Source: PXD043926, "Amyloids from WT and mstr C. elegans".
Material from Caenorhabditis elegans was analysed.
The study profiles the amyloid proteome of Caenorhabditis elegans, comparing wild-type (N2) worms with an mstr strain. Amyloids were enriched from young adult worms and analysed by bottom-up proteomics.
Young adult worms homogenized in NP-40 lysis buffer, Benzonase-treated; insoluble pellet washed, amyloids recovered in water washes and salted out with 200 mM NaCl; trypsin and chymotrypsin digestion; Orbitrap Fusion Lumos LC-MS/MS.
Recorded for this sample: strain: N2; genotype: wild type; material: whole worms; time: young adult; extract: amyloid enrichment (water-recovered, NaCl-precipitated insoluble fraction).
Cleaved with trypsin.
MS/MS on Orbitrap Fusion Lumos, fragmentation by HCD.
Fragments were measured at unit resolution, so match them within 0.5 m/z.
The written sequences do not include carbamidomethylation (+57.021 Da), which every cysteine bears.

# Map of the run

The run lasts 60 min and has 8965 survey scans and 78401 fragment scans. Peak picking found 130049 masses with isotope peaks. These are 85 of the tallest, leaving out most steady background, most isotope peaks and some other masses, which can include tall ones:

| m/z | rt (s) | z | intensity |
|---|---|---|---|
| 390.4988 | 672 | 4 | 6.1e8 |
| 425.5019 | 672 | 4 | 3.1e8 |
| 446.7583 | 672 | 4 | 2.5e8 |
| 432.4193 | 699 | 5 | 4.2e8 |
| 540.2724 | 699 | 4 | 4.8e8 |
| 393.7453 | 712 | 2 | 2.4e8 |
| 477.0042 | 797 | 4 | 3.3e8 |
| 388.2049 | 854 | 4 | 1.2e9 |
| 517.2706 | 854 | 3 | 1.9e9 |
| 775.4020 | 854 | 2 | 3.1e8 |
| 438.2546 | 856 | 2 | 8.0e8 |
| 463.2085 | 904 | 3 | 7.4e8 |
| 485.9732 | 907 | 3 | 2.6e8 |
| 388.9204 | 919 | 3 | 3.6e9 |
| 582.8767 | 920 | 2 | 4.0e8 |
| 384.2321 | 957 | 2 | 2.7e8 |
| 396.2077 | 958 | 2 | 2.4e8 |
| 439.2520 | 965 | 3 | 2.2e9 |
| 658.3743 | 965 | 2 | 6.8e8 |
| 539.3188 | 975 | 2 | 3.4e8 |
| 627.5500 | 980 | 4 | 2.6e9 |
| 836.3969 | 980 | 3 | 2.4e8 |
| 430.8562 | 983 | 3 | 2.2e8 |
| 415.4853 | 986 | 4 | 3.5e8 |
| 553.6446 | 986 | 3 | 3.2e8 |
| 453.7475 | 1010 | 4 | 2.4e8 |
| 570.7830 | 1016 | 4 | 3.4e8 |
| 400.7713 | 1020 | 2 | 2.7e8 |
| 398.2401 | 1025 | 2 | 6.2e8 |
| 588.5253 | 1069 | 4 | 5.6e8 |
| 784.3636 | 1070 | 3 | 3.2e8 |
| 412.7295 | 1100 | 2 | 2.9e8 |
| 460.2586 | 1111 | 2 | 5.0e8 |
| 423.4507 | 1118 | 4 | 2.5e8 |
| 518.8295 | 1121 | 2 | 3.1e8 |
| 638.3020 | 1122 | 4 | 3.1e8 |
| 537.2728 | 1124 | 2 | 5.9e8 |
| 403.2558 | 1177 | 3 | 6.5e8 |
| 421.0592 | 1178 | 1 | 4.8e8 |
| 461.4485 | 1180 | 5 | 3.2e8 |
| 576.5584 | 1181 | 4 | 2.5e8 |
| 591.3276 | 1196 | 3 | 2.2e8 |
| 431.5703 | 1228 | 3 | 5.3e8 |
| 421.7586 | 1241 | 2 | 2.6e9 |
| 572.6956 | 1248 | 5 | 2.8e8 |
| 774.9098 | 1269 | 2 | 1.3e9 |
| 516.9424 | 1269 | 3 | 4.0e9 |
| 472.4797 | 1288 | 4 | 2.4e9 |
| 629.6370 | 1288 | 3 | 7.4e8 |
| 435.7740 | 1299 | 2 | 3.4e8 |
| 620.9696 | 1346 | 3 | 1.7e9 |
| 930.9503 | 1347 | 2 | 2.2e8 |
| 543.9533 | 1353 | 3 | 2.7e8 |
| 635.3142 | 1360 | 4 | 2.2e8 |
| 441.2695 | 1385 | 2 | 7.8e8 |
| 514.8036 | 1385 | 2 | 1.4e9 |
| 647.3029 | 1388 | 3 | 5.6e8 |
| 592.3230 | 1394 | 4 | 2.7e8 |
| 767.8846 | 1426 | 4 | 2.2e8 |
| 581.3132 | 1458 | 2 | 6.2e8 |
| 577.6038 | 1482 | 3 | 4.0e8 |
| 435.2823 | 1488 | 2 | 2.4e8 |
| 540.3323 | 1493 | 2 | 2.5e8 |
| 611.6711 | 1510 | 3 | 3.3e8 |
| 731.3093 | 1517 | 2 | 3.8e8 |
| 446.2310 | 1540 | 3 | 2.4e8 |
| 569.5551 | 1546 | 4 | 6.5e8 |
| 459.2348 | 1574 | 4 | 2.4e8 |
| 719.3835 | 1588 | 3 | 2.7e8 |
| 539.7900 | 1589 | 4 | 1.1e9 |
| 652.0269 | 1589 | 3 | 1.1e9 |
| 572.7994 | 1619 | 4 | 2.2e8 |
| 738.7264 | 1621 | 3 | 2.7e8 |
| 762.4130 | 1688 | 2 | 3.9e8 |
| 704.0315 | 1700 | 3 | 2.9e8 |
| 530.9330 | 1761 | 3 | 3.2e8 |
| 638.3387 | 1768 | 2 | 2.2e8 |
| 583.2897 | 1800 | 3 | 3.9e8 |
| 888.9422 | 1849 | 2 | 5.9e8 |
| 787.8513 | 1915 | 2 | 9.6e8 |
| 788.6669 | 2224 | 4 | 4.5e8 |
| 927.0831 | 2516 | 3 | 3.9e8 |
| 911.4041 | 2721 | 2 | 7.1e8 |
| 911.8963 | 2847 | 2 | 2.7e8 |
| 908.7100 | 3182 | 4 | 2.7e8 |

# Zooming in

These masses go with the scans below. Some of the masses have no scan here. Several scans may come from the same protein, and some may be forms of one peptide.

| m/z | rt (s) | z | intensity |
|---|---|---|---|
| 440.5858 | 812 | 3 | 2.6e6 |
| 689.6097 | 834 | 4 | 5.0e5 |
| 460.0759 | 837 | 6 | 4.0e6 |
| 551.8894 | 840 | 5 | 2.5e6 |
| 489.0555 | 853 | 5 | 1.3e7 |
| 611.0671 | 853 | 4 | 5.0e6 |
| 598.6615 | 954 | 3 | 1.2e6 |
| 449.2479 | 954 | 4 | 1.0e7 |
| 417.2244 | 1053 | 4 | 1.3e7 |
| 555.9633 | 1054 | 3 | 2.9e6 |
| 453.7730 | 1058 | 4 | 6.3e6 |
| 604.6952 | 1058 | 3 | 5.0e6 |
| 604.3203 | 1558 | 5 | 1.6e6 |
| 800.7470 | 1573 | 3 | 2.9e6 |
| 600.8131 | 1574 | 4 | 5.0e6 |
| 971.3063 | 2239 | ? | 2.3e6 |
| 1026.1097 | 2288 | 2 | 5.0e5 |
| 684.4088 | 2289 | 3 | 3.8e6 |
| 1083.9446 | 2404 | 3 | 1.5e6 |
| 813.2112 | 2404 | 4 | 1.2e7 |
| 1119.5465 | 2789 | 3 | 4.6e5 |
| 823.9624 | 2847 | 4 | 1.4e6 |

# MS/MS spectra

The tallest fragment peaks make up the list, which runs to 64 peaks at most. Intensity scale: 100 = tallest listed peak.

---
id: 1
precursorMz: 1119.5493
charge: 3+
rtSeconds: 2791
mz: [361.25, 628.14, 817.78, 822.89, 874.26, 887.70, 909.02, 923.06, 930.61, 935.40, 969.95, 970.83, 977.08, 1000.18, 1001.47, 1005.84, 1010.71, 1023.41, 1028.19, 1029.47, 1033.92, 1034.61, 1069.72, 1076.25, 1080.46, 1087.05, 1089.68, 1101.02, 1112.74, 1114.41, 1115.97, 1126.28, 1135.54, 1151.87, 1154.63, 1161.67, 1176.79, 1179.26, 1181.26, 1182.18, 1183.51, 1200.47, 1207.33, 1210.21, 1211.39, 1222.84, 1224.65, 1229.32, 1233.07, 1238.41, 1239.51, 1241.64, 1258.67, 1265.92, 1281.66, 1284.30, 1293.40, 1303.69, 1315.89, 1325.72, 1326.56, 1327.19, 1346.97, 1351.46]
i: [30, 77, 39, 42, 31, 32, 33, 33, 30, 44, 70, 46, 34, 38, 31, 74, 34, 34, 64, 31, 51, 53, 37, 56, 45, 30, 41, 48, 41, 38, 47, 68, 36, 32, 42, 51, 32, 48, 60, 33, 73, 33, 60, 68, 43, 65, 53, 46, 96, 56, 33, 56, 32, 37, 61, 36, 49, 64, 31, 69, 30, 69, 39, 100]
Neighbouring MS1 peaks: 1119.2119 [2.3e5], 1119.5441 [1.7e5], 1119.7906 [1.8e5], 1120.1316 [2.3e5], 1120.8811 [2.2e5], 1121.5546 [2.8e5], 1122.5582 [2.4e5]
Best hit: unknown

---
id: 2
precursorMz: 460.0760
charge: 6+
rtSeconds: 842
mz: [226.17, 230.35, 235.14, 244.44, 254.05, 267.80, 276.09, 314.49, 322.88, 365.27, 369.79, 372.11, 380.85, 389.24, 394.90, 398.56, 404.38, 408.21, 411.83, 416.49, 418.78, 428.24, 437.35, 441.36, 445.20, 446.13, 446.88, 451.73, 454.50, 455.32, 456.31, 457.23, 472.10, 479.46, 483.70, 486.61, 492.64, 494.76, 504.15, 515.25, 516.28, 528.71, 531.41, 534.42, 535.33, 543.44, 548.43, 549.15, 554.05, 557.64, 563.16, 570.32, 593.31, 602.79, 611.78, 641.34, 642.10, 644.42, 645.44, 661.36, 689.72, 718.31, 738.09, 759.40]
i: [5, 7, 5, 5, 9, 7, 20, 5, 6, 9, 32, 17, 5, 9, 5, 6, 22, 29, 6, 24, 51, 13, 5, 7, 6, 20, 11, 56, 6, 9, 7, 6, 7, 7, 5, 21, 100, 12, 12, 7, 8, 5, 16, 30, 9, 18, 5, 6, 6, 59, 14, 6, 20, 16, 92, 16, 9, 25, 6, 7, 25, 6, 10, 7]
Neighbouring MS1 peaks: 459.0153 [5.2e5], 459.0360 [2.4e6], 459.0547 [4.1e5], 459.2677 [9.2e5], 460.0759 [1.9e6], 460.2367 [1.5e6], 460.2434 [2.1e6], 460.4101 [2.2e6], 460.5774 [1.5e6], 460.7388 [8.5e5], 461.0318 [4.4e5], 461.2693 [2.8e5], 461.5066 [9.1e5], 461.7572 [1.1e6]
Best hit: SAREAEKHFGPAPGVPHSHTKPYVR
Estimated confidence: high
From: Large ribosomal subunit protein eL18 (rpl-18, O45946)
Identified fragments:
y3: 437.35
b8++: 455.32
y13+++: 492.64
b5: 515.25
y4: 534.42
y4 isotope: 535.33
b10++: 557.64
y10++: 611.78
b12++: 641.34
b6 or y5-H2O: 644.42
y12++ or b13++: 689.72
b14++: 718.31
y13++: 738.09

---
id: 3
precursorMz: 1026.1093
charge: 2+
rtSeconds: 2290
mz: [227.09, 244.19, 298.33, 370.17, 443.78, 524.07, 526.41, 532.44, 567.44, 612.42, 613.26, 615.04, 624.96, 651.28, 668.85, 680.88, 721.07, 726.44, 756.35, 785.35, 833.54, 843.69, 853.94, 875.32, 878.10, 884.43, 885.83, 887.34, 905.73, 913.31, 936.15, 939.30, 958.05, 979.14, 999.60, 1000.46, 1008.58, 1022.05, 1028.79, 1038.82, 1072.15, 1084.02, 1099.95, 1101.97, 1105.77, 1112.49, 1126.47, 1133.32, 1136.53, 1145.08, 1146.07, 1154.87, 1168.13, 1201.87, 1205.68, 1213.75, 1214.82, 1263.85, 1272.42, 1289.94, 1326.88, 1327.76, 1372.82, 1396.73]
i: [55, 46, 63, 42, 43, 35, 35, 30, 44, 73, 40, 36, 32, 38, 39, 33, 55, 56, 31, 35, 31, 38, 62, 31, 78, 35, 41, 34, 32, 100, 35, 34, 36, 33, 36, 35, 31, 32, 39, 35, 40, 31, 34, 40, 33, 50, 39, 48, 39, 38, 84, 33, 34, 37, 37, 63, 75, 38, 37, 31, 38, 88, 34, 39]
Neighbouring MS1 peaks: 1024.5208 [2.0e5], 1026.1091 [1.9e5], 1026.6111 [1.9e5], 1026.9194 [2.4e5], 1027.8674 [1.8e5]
Best hit: ILAAGGEIITLDQLALKSPK
Estimated confidence: high
From: Large ribosomal subunit protein eL18 (rpl-18, O45946)
Identified fragments:
b2: 227.09
y2: 244.19
b3: 298.33
b7: 612.42
y7: 756.35
y8: 884.43
y18++: 913.31
y9: 999.60
y10: 1112.49
y11: 1213.75
y12: 1326.88

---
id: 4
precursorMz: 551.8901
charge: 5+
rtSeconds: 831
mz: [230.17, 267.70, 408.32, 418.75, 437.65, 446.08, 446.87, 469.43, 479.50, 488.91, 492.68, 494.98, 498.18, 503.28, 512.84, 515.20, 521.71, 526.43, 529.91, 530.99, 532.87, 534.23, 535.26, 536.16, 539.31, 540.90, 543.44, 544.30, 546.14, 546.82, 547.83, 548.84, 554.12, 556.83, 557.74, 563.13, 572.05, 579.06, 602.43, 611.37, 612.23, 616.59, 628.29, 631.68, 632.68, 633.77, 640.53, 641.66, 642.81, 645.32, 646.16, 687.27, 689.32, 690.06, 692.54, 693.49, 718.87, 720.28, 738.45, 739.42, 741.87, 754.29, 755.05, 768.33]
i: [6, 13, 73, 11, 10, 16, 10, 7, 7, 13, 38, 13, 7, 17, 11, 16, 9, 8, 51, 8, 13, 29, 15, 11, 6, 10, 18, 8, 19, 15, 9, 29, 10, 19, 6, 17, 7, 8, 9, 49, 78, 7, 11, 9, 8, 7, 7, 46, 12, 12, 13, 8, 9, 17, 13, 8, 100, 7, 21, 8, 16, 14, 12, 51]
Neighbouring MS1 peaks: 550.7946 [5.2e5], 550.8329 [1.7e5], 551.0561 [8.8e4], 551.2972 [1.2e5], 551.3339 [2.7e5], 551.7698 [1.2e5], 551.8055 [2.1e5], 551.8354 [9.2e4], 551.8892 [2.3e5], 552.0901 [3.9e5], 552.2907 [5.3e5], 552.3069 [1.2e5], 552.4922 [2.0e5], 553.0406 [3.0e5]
Same neutral mass as scan 2, in a different charge state and at about the same time. The peaks in common include scan 2's b5, b12++, y4, y10++ and y13+++.
Best hit: SAREAEKHFGPAPGVPHSHTKPYVR
Estimated confidence: fairly high
From: Large ribosomal subunit protein eL18 (rpl-18, O45946)
Identified fragments:
y13+++: 492.68
b5-NH3: 498.18
b5: 515.20
y4: 534.23
y10++: 611.37
b12++: 641.66
y12++: 689.32
b15++: 768.33

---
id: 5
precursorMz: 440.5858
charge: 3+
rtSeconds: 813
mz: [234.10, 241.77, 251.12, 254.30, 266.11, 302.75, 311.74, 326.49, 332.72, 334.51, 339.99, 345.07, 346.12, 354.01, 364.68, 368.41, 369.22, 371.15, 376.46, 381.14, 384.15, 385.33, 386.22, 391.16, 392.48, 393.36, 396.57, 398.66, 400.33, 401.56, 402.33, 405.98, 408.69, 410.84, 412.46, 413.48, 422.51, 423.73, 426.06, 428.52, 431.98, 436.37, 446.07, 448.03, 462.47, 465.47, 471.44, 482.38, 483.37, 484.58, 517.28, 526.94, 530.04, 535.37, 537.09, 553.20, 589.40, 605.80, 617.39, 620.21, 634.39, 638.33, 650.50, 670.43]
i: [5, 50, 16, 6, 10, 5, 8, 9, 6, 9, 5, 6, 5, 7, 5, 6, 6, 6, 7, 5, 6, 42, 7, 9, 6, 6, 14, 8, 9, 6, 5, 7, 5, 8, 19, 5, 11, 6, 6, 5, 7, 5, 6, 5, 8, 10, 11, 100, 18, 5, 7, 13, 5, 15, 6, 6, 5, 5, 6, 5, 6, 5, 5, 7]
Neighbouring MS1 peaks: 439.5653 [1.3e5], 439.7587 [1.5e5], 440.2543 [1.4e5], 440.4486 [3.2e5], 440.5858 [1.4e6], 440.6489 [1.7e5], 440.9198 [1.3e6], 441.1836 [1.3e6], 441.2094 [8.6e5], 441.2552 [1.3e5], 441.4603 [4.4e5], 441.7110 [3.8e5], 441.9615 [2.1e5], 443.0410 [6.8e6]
Best hit: LHKGVDSTPPLR
Estimated confidence: high
From: Cytochrome c oxidase polypeptide VIIc (CELE_F29B9.11, Q9GYI1)
Identified fragments:
y4++: 241.77
b2: 251.12
y3: 385.33
y3 isotope: 386.22
b4: 436.37
y9-H2O++: 462.47
y9++: 471.44
y4: 482.38
y4 isotope: 483.37
b5 or y10++: 535.37
b6: 650.50
y6: 670.43

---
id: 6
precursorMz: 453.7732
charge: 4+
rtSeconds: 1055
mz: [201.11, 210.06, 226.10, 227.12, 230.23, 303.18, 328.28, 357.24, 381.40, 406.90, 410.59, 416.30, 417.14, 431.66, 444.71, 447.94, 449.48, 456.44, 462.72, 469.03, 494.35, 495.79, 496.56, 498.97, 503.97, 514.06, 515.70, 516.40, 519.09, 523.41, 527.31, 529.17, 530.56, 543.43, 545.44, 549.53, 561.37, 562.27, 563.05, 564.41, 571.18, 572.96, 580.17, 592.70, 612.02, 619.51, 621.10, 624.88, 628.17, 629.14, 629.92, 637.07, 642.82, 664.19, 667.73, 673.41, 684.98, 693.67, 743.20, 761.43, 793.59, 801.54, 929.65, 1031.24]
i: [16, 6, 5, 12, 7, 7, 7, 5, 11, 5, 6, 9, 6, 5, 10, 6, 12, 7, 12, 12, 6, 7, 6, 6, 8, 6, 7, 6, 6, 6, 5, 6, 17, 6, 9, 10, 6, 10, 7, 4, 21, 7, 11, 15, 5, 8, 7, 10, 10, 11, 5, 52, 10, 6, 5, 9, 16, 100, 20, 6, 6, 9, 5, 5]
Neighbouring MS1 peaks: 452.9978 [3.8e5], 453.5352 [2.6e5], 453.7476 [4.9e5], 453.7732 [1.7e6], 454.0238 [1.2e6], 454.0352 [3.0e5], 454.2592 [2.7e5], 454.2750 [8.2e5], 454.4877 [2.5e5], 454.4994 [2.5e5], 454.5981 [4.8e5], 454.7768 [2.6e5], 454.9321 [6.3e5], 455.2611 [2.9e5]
Best hit: LLTVINQTQKQELRK
Estimated confidence: high
From: Large ribosomal subunit protein uL29 (rpl-35, P34662)
Identified fragments:
b2: 227.12
y2: 303.18
b3: 328.28
y3: 416.30
parent-H2O++++: 449.48
y11+++: 462.72
y4-H2O: 527.31
y4: 545.44
y9++: 580.17
y10++: 637.07
y5: 673.41
y11++: 693.67
y12++: 743.20
y13++: 793.59
y6: 801.54
y7: 929.65

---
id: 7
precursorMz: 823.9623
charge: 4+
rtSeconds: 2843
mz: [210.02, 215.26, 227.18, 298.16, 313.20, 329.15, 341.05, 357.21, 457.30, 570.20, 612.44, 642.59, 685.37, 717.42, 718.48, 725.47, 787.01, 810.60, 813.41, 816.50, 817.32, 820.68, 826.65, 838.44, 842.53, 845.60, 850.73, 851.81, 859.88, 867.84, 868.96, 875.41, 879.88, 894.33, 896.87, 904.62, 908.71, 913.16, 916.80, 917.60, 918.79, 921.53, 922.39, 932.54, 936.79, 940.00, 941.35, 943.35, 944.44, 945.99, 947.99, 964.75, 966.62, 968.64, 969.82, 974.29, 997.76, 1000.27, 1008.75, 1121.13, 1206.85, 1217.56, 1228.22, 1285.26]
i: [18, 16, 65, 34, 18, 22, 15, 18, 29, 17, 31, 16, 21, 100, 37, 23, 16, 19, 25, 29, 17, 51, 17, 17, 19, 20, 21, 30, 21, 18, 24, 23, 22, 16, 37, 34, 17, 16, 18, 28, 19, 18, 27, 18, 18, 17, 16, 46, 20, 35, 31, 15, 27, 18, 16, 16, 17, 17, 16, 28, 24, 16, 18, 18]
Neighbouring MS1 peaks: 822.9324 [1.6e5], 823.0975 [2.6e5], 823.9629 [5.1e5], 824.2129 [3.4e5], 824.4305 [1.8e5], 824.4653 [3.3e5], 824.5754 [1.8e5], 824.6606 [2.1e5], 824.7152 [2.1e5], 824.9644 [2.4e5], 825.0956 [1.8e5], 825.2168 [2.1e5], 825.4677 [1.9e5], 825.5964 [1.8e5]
Against scan 3, the neutral mass is about 1241.62 Da heavier. Recurring here: that scan's b2, b3 and b7.
Best hit: ILAAGGEIITLDQLALKSPK(+43.01)GENTVFLQGPR
Estimated confidence: medium
Alternative assignments: ILAAGGEIITLDQLALK(+43.01)SPKGENTVFLQGPR (very low)
Localization is not certain.
From: Large ribosomal subunit protein eL18 (rpl-18, O45946)
Identified fragments for the first candidate:
b2: 227.18
b3: 298.16
y3: 329.15
y4: 457.30
b7: 612.44
y6: 717.42
y6 isotope: 718.48
b8: 725.47
y14++ or b23-H2O+++: 787.01
y7: 816.50
y7 isotope: 817.32
b9: 838.44
b18++: 904.62
y8: 917.60
y8 isotope: 918.79
b10-H2O: 921.53
y17++: 943.35
y20++: 1121.13
y11: 1217.56
y22++: 1228.22

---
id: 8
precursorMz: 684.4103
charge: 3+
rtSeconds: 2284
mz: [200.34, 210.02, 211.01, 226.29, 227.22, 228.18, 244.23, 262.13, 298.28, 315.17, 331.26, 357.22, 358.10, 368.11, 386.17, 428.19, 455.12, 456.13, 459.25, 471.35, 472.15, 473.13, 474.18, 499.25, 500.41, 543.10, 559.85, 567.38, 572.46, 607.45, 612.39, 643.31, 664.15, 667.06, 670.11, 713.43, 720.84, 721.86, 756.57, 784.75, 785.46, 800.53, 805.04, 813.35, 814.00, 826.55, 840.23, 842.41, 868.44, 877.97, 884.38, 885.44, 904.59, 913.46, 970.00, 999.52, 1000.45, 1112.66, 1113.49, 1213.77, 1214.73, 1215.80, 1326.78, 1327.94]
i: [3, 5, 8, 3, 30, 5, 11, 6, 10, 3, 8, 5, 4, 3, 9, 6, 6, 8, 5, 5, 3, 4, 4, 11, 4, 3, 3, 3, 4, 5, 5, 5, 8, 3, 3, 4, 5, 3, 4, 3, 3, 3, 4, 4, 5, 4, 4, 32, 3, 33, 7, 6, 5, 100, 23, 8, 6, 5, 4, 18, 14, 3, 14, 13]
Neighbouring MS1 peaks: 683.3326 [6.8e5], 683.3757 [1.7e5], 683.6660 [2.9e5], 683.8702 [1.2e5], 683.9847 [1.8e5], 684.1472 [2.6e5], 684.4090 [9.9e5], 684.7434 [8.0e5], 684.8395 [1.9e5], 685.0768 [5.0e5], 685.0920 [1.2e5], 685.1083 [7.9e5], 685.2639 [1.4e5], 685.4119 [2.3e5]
The same neutral mass as scan 3, in a different charge state and at about the same time. Shared peaks include that scan's b3, b7, y2, y7, y10, y11, y12 and y18++.
Best hit: ILAAGGEIITLDQLALKSPK
Estimated confidence: high
From: Large ribosomal subunit protein eL18 (rpl-18, O45946)
Identified fragments:
y2-H2O: 226.29
b2: 227.22
y2: 244.23
b3: 298.28
y3: 331.26
y4: 459.25
y5: 572.46
y11++: 607.45
b7: 612.39
y12++: 664.15
y7: 756.57
y16++: 842.41
y17++: 877.97
y18++: 913.46
y19++: 970.00
y10: 1112.66
y10 isotope: 1113.49
y11: 1213.77
y11 isotope: 1214.73
y12: 1326.78
y12 isotope: 1327.94

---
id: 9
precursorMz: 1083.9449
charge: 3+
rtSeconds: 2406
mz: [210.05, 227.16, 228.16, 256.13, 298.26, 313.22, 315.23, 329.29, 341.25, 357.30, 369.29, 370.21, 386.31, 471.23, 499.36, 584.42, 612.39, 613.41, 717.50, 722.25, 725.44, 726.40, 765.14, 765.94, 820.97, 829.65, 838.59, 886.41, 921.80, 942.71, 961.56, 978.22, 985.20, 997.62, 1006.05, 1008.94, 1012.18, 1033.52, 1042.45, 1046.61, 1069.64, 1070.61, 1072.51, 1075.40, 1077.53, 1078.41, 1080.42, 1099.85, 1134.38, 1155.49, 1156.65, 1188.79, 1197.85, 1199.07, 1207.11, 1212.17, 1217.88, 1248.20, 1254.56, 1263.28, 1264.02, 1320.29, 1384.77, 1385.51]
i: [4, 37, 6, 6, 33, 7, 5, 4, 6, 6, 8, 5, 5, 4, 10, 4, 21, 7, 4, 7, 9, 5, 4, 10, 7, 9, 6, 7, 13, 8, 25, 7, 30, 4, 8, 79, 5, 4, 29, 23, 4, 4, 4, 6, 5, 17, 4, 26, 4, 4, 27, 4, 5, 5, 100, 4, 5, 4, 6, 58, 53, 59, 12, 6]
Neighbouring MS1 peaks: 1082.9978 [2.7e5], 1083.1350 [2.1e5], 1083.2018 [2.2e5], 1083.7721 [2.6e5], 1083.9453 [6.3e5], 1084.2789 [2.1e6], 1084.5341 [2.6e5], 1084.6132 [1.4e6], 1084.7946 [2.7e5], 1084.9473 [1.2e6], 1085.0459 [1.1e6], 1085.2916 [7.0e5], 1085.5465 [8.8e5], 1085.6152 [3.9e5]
Compared with scan 8, the neutral mass is about 1198.60 Da heavier. Shared peaks include that scan's b2, b3 and b7. Moved by the same mass, divided by the ion's charge: scan 8's y11++ to 1207.11 (y22++ here), y12++ to 1263.28 (y23++ here).
Best hit: ILAAGGEIITLDQLALKSPKGENTVFLQGPR
Estimated confidence: high
From: Large ribosomal subunit protein eL18 (rpl-18, O45946)
Identified fragments:
b2: 227.16
b3: 298.26
y3: 329.29
a4: 341.25
b4: 369.29
b7: 612.39
b7 isotope: 613.41
y6: 717.50
b8: 725.44
b8 isotope: 726.40
y15++: 829.65
b9: 838.59
y17++: 921.80
y27+++: 961.56
y18++: 978.22
y28+++: 985.20
y29+++: 1008.94
y19++: 1042.45
y30+++: 1046.61
parent-H2O+++: 1078.41
y20++: 1099.85
y22++: 1207.11
b24++: 1217.88
y23++: 1263.28
y25++: 1384.77

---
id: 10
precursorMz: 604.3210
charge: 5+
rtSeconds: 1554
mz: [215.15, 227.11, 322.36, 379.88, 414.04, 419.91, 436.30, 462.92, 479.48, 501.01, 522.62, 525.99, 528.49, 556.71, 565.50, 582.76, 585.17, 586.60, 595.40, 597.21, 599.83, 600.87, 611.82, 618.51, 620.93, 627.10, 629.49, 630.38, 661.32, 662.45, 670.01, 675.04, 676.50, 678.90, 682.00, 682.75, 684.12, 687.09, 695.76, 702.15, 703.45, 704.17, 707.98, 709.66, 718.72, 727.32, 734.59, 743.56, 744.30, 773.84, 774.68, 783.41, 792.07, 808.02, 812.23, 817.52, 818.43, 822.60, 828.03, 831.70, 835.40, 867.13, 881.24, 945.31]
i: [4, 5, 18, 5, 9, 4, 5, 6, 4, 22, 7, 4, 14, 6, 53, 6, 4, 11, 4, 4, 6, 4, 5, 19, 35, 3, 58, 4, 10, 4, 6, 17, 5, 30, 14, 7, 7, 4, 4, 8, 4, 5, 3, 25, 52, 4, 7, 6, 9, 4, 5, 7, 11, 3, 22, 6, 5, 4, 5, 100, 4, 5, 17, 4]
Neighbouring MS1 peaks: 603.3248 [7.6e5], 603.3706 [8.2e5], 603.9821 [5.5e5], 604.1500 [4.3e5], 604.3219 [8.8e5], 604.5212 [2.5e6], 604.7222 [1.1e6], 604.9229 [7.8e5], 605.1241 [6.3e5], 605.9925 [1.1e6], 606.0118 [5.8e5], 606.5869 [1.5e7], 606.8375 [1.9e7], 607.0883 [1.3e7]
Best hit: LDSLRPRPDNALSPEVQEEIDARVAAR
Estimated confidence: high
From: Cytochrome c oxidase polypeptide VIIc (CELE_F29B9.11, Q9GYI1)
Identified fragments:
y6++: 322.36
y9++: 501.01
y14+++: 528.49
y10++: 565.50
b11++: 618.51
y11++: 629.49
b12++: 675.04
y12++: 678.90
b13-H2O++: 709.66
b13++: 718.72
y13++: 743.56
y14++: 792.07
b15++: 831.70
y15++: 835.40
b16++: 881.24

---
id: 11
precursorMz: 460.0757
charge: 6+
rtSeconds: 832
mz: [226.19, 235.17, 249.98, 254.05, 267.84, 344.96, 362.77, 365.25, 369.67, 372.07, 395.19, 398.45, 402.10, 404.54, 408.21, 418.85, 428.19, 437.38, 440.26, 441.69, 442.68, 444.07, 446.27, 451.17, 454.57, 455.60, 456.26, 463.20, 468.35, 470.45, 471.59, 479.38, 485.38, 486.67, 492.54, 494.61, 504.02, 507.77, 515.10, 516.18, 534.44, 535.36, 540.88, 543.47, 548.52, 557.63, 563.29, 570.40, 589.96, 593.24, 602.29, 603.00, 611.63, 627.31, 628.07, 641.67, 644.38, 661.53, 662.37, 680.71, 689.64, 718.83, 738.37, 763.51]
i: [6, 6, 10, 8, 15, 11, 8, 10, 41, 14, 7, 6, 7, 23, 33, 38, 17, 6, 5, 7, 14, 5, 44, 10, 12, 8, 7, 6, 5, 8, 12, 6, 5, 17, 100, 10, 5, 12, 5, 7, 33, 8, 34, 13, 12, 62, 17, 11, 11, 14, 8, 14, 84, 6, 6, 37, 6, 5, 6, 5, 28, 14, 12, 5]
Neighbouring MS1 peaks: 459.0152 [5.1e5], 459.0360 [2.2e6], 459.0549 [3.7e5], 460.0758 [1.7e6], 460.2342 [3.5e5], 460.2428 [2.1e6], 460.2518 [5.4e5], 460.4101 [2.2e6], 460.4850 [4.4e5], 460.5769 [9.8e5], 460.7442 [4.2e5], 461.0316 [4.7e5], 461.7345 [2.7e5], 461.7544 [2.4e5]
Same precursor as scan 2 and at about the same time. Shared peaks include that scan's b10++, b12++, y3, y4, y10++, y13++ and y13+++.
Best hit: SAREAEKHFGPAPGVPHSHTKPYVR
Estimated confidence: high
From: Large ribosomal subunit protein eL18 (rpl-18, O45946)
Identified fragments:
y4++: 267.84
b12+++: 428.19
y3: 437.38
y13+++: 492.54
y4: 534.44
y4 isotope: 535.36
y15+++ or b10-H2O++: 548.52
b10++: 557.63
y10++: 611.63
b6-NH3: 627.31
b12++: 641.67
y5: 662.37
y12++: 689.64
b14++: 718.83
y13++: 738.37
y6: 763.51

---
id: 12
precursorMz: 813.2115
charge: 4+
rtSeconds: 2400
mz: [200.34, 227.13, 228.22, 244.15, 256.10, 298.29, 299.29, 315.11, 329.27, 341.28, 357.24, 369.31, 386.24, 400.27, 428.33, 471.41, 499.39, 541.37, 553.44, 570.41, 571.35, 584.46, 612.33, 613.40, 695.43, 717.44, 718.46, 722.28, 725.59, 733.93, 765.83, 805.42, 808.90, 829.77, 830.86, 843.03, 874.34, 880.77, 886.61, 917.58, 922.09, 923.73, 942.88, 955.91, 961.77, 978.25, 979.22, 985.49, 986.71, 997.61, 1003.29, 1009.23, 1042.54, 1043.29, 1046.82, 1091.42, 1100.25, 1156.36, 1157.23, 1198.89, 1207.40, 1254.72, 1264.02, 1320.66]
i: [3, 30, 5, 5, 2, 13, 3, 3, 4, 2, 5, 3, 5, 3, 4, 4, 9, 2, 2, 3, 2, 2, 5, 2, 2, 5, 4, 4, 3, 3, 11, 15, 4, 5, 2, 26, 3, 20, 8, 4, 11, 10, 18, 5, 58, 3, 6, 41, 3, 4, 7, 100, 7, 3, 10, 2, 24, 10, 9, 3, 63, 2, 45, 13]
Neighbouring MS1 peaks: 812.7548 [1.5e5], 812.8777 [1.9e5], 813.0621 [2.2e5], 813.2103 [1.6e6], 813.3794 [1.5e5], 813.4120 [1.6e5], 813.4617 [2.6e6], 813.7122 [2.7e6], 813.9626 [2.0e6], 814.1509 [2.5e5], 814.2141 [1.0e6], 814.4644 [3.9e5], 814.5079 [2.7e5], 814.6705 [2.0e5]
The same neutral mass as scan 9, in a different charge state and at about the same time. Shared peaks include that scan's b2, b3, b4, b7, b8, y3, y6 and y18++.
Best hit: ILAAGGEIITLDQLALKSPKGENTVFLQGPR
Estimated confidence: fairly high
From: Large ribosomal subunit protein eL18 (rpl-18, O45946)
Identified fragments:
b2: 227.13
b3: 298.29
y3: 329.27
b4: 369.31
y5: 570.41
b7: 612.33
b7 isotope: 613.40
y6: 717.44
b8: 725.59
parent-H2O++++: 808.90
y8: 917.58
y18++: 978.25
y21++: 1156.36

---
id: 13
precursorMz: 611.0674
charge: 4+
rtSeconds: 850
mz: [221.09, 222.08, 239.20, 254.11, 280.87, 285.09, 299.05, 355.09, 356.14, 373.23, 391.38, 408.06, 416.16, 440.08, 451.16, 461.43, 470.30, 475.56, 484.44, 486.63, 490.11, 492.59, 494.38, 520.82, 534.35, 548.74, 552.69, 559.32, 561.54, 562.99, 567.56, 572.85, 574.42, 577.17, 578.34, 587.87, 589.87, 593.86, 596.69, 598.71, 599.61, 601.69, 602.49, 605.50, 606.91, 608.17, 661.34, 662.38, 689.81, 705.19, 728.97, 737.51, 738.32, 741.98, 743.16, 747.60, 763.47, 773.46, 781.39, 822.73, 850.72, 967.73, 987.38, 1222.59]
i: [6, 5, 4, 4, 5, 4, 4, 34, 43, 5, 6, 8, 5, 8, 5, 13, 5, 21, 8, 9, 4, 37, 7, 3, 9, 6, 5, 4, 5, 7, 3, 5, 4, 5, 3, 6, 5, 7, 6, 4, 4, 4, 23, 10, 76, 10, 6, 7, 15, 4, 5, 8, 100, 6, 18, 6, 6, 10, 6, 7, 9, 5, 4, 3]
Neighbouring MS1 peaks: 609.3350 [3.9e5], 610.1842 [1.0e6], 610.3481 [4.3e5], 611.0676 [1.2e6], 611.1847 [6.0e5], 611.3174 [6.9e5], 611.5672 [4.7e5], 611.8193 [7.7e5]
Compared with scan 11, this peptide measures about 314.17 Da lighter. The peaks in common include that scan's y4, y5, y6, y12++, y13++ and y13+++.
Best hit: EAEKHFGPAPGVPHSHTKPYVR
Estimated confidence: high
From: Large ribosomal subunit protein eL18 (rpl-18, O45946)
Identified fragments:
y13-H2O+++ or y13-NH3+++: 486.63
y13+++: 492.59
y4: 534.35
parent-H2O++++: 606.91
y5: 662.38
y12++: 689.81
y13++: 738.32
y6: 763.47
y14++: 773.46
b7-H2O: 781.39
y16++: 850.72

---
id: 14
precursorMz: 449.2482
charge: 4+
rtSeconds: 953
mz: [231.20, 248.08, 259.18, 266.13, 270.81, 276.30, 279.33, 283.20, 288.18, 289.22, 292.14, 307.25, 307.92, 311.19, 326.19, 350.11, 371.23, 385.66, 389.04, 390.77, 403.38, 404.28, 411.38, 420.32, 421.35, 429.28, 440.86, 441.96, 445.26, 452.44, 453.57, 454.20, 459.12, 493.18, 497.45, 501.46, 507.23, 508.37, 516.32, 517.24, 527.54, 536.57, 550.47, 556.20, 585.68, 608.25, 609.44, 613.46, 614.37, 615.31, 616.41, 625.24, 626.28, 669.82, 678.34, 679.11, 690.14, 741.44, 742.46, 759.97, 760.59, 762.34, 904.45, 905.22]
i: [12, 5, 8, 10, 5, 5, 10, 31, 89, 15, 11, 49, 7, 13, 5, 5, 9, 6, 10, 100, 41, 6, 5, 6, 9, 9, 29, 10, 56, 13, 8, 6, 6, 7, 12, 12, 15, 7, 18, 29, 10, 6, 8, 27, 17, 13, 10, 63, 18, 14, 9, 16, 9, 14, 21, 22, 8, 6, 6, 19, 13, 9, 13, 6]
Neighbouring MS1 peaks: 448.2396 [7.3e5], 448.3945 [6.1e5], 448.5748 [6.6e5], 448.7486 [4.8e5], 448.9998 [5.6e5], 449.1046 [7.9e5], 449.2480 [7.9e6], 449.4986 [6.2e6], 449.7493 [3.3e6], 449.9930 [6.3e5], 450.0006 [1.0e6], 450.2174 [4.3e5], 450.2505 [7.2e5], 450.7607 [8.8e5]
Best hit: KFYADHKYKPIDLR
Estimated confidence: high
From: Large ribosomal subunit protein uL29 (rpl-35, P34662)
Identified fragments:
a2: 248.08
b2: 276.30
y2: 288.18
y5++: 307.25
y6++: 371.23
y9+++: 390.77
y3: 403.38
y3 isotope: 404.28
a3: 411.38
b4-NH3: 493.18
y12+++: 507.23
y4: 516.32
y8++: 517.24
b8++: 527.54
y13+++: 556.20
y9++: 585.68
b5-NH3: 608.25
y5: 613.46
y5 isotope: 614.37
b5: 625.24
y11++: 678.34
y6: 741.44
y12++: 759.97
b6: 762.34
y7: 904.45

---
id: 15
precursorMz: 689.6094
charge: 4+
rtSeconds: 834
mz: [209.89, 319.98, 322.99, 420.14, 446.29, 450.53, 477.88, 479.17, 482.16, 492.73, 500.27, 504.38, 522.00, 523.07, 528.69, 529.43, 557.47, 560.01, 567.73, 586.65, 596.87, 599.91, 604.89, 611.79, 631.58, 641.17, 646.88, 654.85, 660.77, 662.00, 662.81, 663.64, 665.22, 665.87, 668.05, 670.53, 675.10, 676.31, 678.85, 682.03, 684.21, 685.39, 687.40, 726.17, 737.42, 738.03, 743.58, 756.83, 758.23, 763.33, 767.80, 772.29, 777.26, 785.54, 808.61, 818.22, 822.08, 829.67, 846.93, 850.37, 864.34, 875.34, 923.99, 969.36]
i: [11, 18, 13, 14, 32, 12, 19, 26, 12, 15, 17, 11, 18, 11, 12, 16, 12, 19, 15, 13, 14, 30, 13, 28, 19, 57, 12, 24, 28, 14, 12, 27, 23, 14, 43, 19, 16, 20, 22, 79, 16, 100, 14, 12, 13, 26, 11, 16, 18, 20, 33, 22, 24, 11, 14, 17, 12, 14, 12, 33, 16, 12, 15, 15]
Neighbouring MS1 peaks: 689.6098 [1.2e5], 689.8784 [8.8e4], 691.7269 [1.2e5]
The same neutral mass as scan 11, in a different charge state and at about the same time. Shared peaks include that scan's b10++, y6 and y13++.
Best hit: SAREAEKHFGPAPGVPHSHTKPYVR
Estimated confidence: fairly high
From: Large ribosomal subunit protein eL18 (rpl-18, O45946)
Identified fragments:
b10++: 557.47
b12++: 641.17
parent-H2O++++: 685.39
y13++: 738.03
y6: 763.33
b15++: 767.80
b7: 772.29
y15++: 822.08
y16++: 850.37
y17++: 923.99

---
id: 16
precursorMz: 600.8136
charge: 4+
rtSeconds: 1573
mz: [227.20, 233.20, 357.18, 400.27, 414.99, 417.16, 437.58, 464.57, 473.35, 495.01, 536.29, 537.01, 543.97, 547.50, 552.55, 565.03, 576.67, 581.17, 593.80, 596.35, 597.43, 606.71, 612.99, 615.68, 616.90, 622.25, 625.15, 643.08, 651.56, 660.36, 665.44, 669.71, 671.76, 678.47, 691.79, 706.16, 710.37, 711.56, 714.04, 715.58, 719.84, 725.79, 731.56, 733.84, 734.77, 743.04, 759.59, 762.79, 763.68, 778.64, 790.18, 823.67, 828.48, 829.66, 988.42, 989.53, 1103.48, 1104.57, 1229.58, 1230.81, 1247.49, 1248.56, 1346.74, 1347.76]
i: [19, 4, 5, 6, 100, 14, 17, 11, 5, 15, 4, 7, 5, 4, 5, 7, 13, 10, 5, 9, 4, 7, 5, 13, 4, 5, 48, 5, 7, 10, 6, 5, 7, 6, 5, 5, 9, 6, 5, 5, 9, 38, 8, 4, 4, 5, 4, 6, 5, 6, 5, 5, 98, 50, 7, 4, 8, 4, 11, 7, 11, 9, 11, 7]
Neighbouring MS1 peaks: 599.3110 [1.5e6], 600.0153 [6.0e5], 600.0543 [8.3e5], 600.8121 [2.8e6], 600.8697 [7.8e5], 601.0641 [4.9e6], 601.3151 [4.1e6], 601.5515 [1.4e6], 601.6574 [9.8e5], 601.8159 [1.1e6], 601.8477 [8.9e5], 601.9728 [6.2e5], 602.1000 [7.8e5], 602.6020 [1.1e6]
Best hit: LIGWRPVNYDDGSVPEEIKGR
Estimated confidence: high
From: Probable sodium/potassium-transporting ATPase subunit beta-3 (nkb-3, Q9XUY5)
Identified fragments:
b2: 227.20
y7++: 414.99
y8++: 464.57
y4: 473.35
y10++: 536.29
y11++: 593.80
parent-H2O++++: 596.35
y12++: 651.56
b11++: 665.44
y19+++: 725.79
y6: 731.56
y14++: 790.18
y7: 828.48
y7 isotope: 829.66

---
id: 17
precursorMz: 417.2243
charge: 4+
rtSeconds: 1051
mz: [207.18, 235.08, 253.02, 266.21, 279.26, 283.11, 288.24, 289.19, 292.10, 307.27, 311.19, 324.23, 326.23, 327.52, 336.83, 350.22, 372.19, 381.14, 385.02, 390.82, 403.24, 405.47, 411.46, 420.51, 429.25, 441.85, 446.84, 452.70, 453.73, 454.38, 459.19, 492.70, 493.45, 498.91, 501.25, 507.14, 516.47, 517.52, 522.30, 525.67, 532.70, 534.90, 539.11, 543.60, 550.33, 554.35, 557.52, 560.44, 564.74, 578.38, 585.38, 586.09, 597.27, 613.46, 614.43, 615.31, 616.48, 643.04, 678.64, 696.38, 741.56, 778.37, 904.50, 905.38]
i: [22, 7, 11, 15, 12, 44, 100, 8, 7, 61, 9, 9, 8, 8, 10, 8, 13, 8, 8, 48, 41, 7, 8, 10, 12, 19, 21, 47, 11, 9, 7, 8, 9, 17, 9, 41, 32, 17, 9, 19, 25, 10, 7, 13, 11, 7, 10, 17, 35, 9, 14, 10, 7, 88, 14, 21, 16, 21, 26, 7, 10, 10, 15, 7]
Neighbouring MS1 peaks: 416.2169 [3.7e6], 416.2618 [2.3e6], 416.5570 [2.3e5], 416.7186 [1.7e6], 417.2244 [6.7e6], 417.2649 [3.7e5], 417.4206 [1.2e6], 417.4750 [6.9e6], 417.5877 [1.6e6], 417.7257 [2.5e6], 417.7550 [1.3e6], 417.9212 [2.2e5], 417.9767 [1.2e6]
Against scan 14, the neutral mass is about 128.10 Da lighter. The peaks in common include scan 14's y5, y5++, y6, y7, y9++, y9+++, y11++ and y12+++.
Best hit: FYADHKYKPIDLR
Estimated confidence: high
From: Large ribosomal subunit protein uL29 (rpl-35, P34662)
Identified fragments:
a2: 283.11
y2: 288.24
y5++: 307.27
b2: 311.19
y9+++: 390.82
y3: 403.24
y7++ or y11+++: 452.70
y12+++: 507.14
y4: 516.47
y9++: 585.38
y5: 613.46
y5 isotope: 614.43
y10++: 643.04
y11++: 678.64
y6: 741.56
y7: 904.50
y7 isotope: 905.38

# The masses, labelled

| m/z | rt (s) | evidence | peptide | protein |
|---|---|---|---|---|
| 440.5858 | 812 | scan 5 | LHKGVDSTPPLR | Cytochrome c oxidase polypeptide VIIc (Q9GYI1) |
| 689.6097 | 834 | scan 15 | SAREAEKHFGPAPGVPHSHTKPYVR | rpl-18 |
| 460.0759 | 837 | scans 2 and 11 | SAREAEKHFGPAPGVPHSHTKPYVR | rpl-18 |
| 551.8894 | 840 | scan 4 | SAREAEKHFGPAPGVPHSHTKPYVR | rpl-18 |
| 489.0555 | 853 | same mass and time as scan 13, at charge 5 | EAEKHFGPAPGVPHSHTKPYVR | rpl-18 |
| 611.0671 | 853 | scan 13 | EAEKHFGPAPGVPHSHTKPYVR | rpl-18 |
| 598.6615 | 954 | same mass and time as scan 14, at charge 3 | KFYADHKYKPIDLR | rpl-35 |
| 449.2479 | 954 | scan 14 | KFYADHKYKPIDLR | rpl-35 |
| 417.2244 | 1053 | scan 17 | FYADHKYKPIDLR | rpl-35 |
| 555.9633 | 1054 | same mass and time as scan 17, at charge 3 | FYADHKYKPIDLR | rpl-35 |
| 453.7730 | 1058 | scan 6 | LLTVINQTQKQELRK | rpl-35 |
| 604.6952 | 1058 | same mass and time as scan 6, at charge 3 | LLTVINQTQKQELRK | rpl-35 |
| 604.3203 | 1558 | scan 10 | LDSLRPRPDNALSPEVQEEIDARVAAR | Cytochrome c oxidase polypeptide VIIc (Q9GYI1) |
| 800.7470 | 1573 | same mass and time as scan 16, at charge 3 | LIGWRPVNYDDGSVPEEIKGR | nkb-3 |
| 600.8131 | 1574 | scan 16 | LIGWRPVNYDDGSVPEEIKGR | nkb-3 |
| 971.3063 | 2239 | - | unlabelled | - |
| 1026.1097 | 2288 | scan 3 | ILAAGGEIITLDQLALKSPK | rpl-18 |
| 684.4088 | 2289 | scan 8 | ILAAGGEIITLDQLALKSPK | rpl-18 |
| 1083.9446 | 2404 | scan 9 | ILAAGGEIITLDQLALKSPKGENTVFLQGPR | rpl-18 |
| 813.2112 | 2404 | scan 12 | ILAAGGEIITLDQLALKSPKGENTVFLQGPR | rpl-18 |
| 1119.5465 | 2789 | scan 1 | unlabelled | - |
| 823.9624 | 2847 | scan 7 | ILAAGGEIITLDQLALKSPK(+43.01)GENTVFLQGPR (site uncertain) | rpl-18 |

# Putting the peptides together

- Scans 2, 3, 4, 7, 8, 9, 11, 12, 13 and 15: 4 peptides of Large ribosomal subunit protein eL18 (rpl-18, O45946). These scans cover residues 113-168 of its 188 residues.
- Scans 5 and 10: 2 peptides of Cytochrome c oxidase polypeptide VIIc (CELE_F29B9.11, Q9GYI1). These scans cover residues 20-31 and 60-86 of its 88 residues.
- Scans 6, 14 and 17: 3 peptides of Large ribosomal subunit protein uL29 (rpl-35, P34662). These scans cover residues 57-84 of its 123 residues.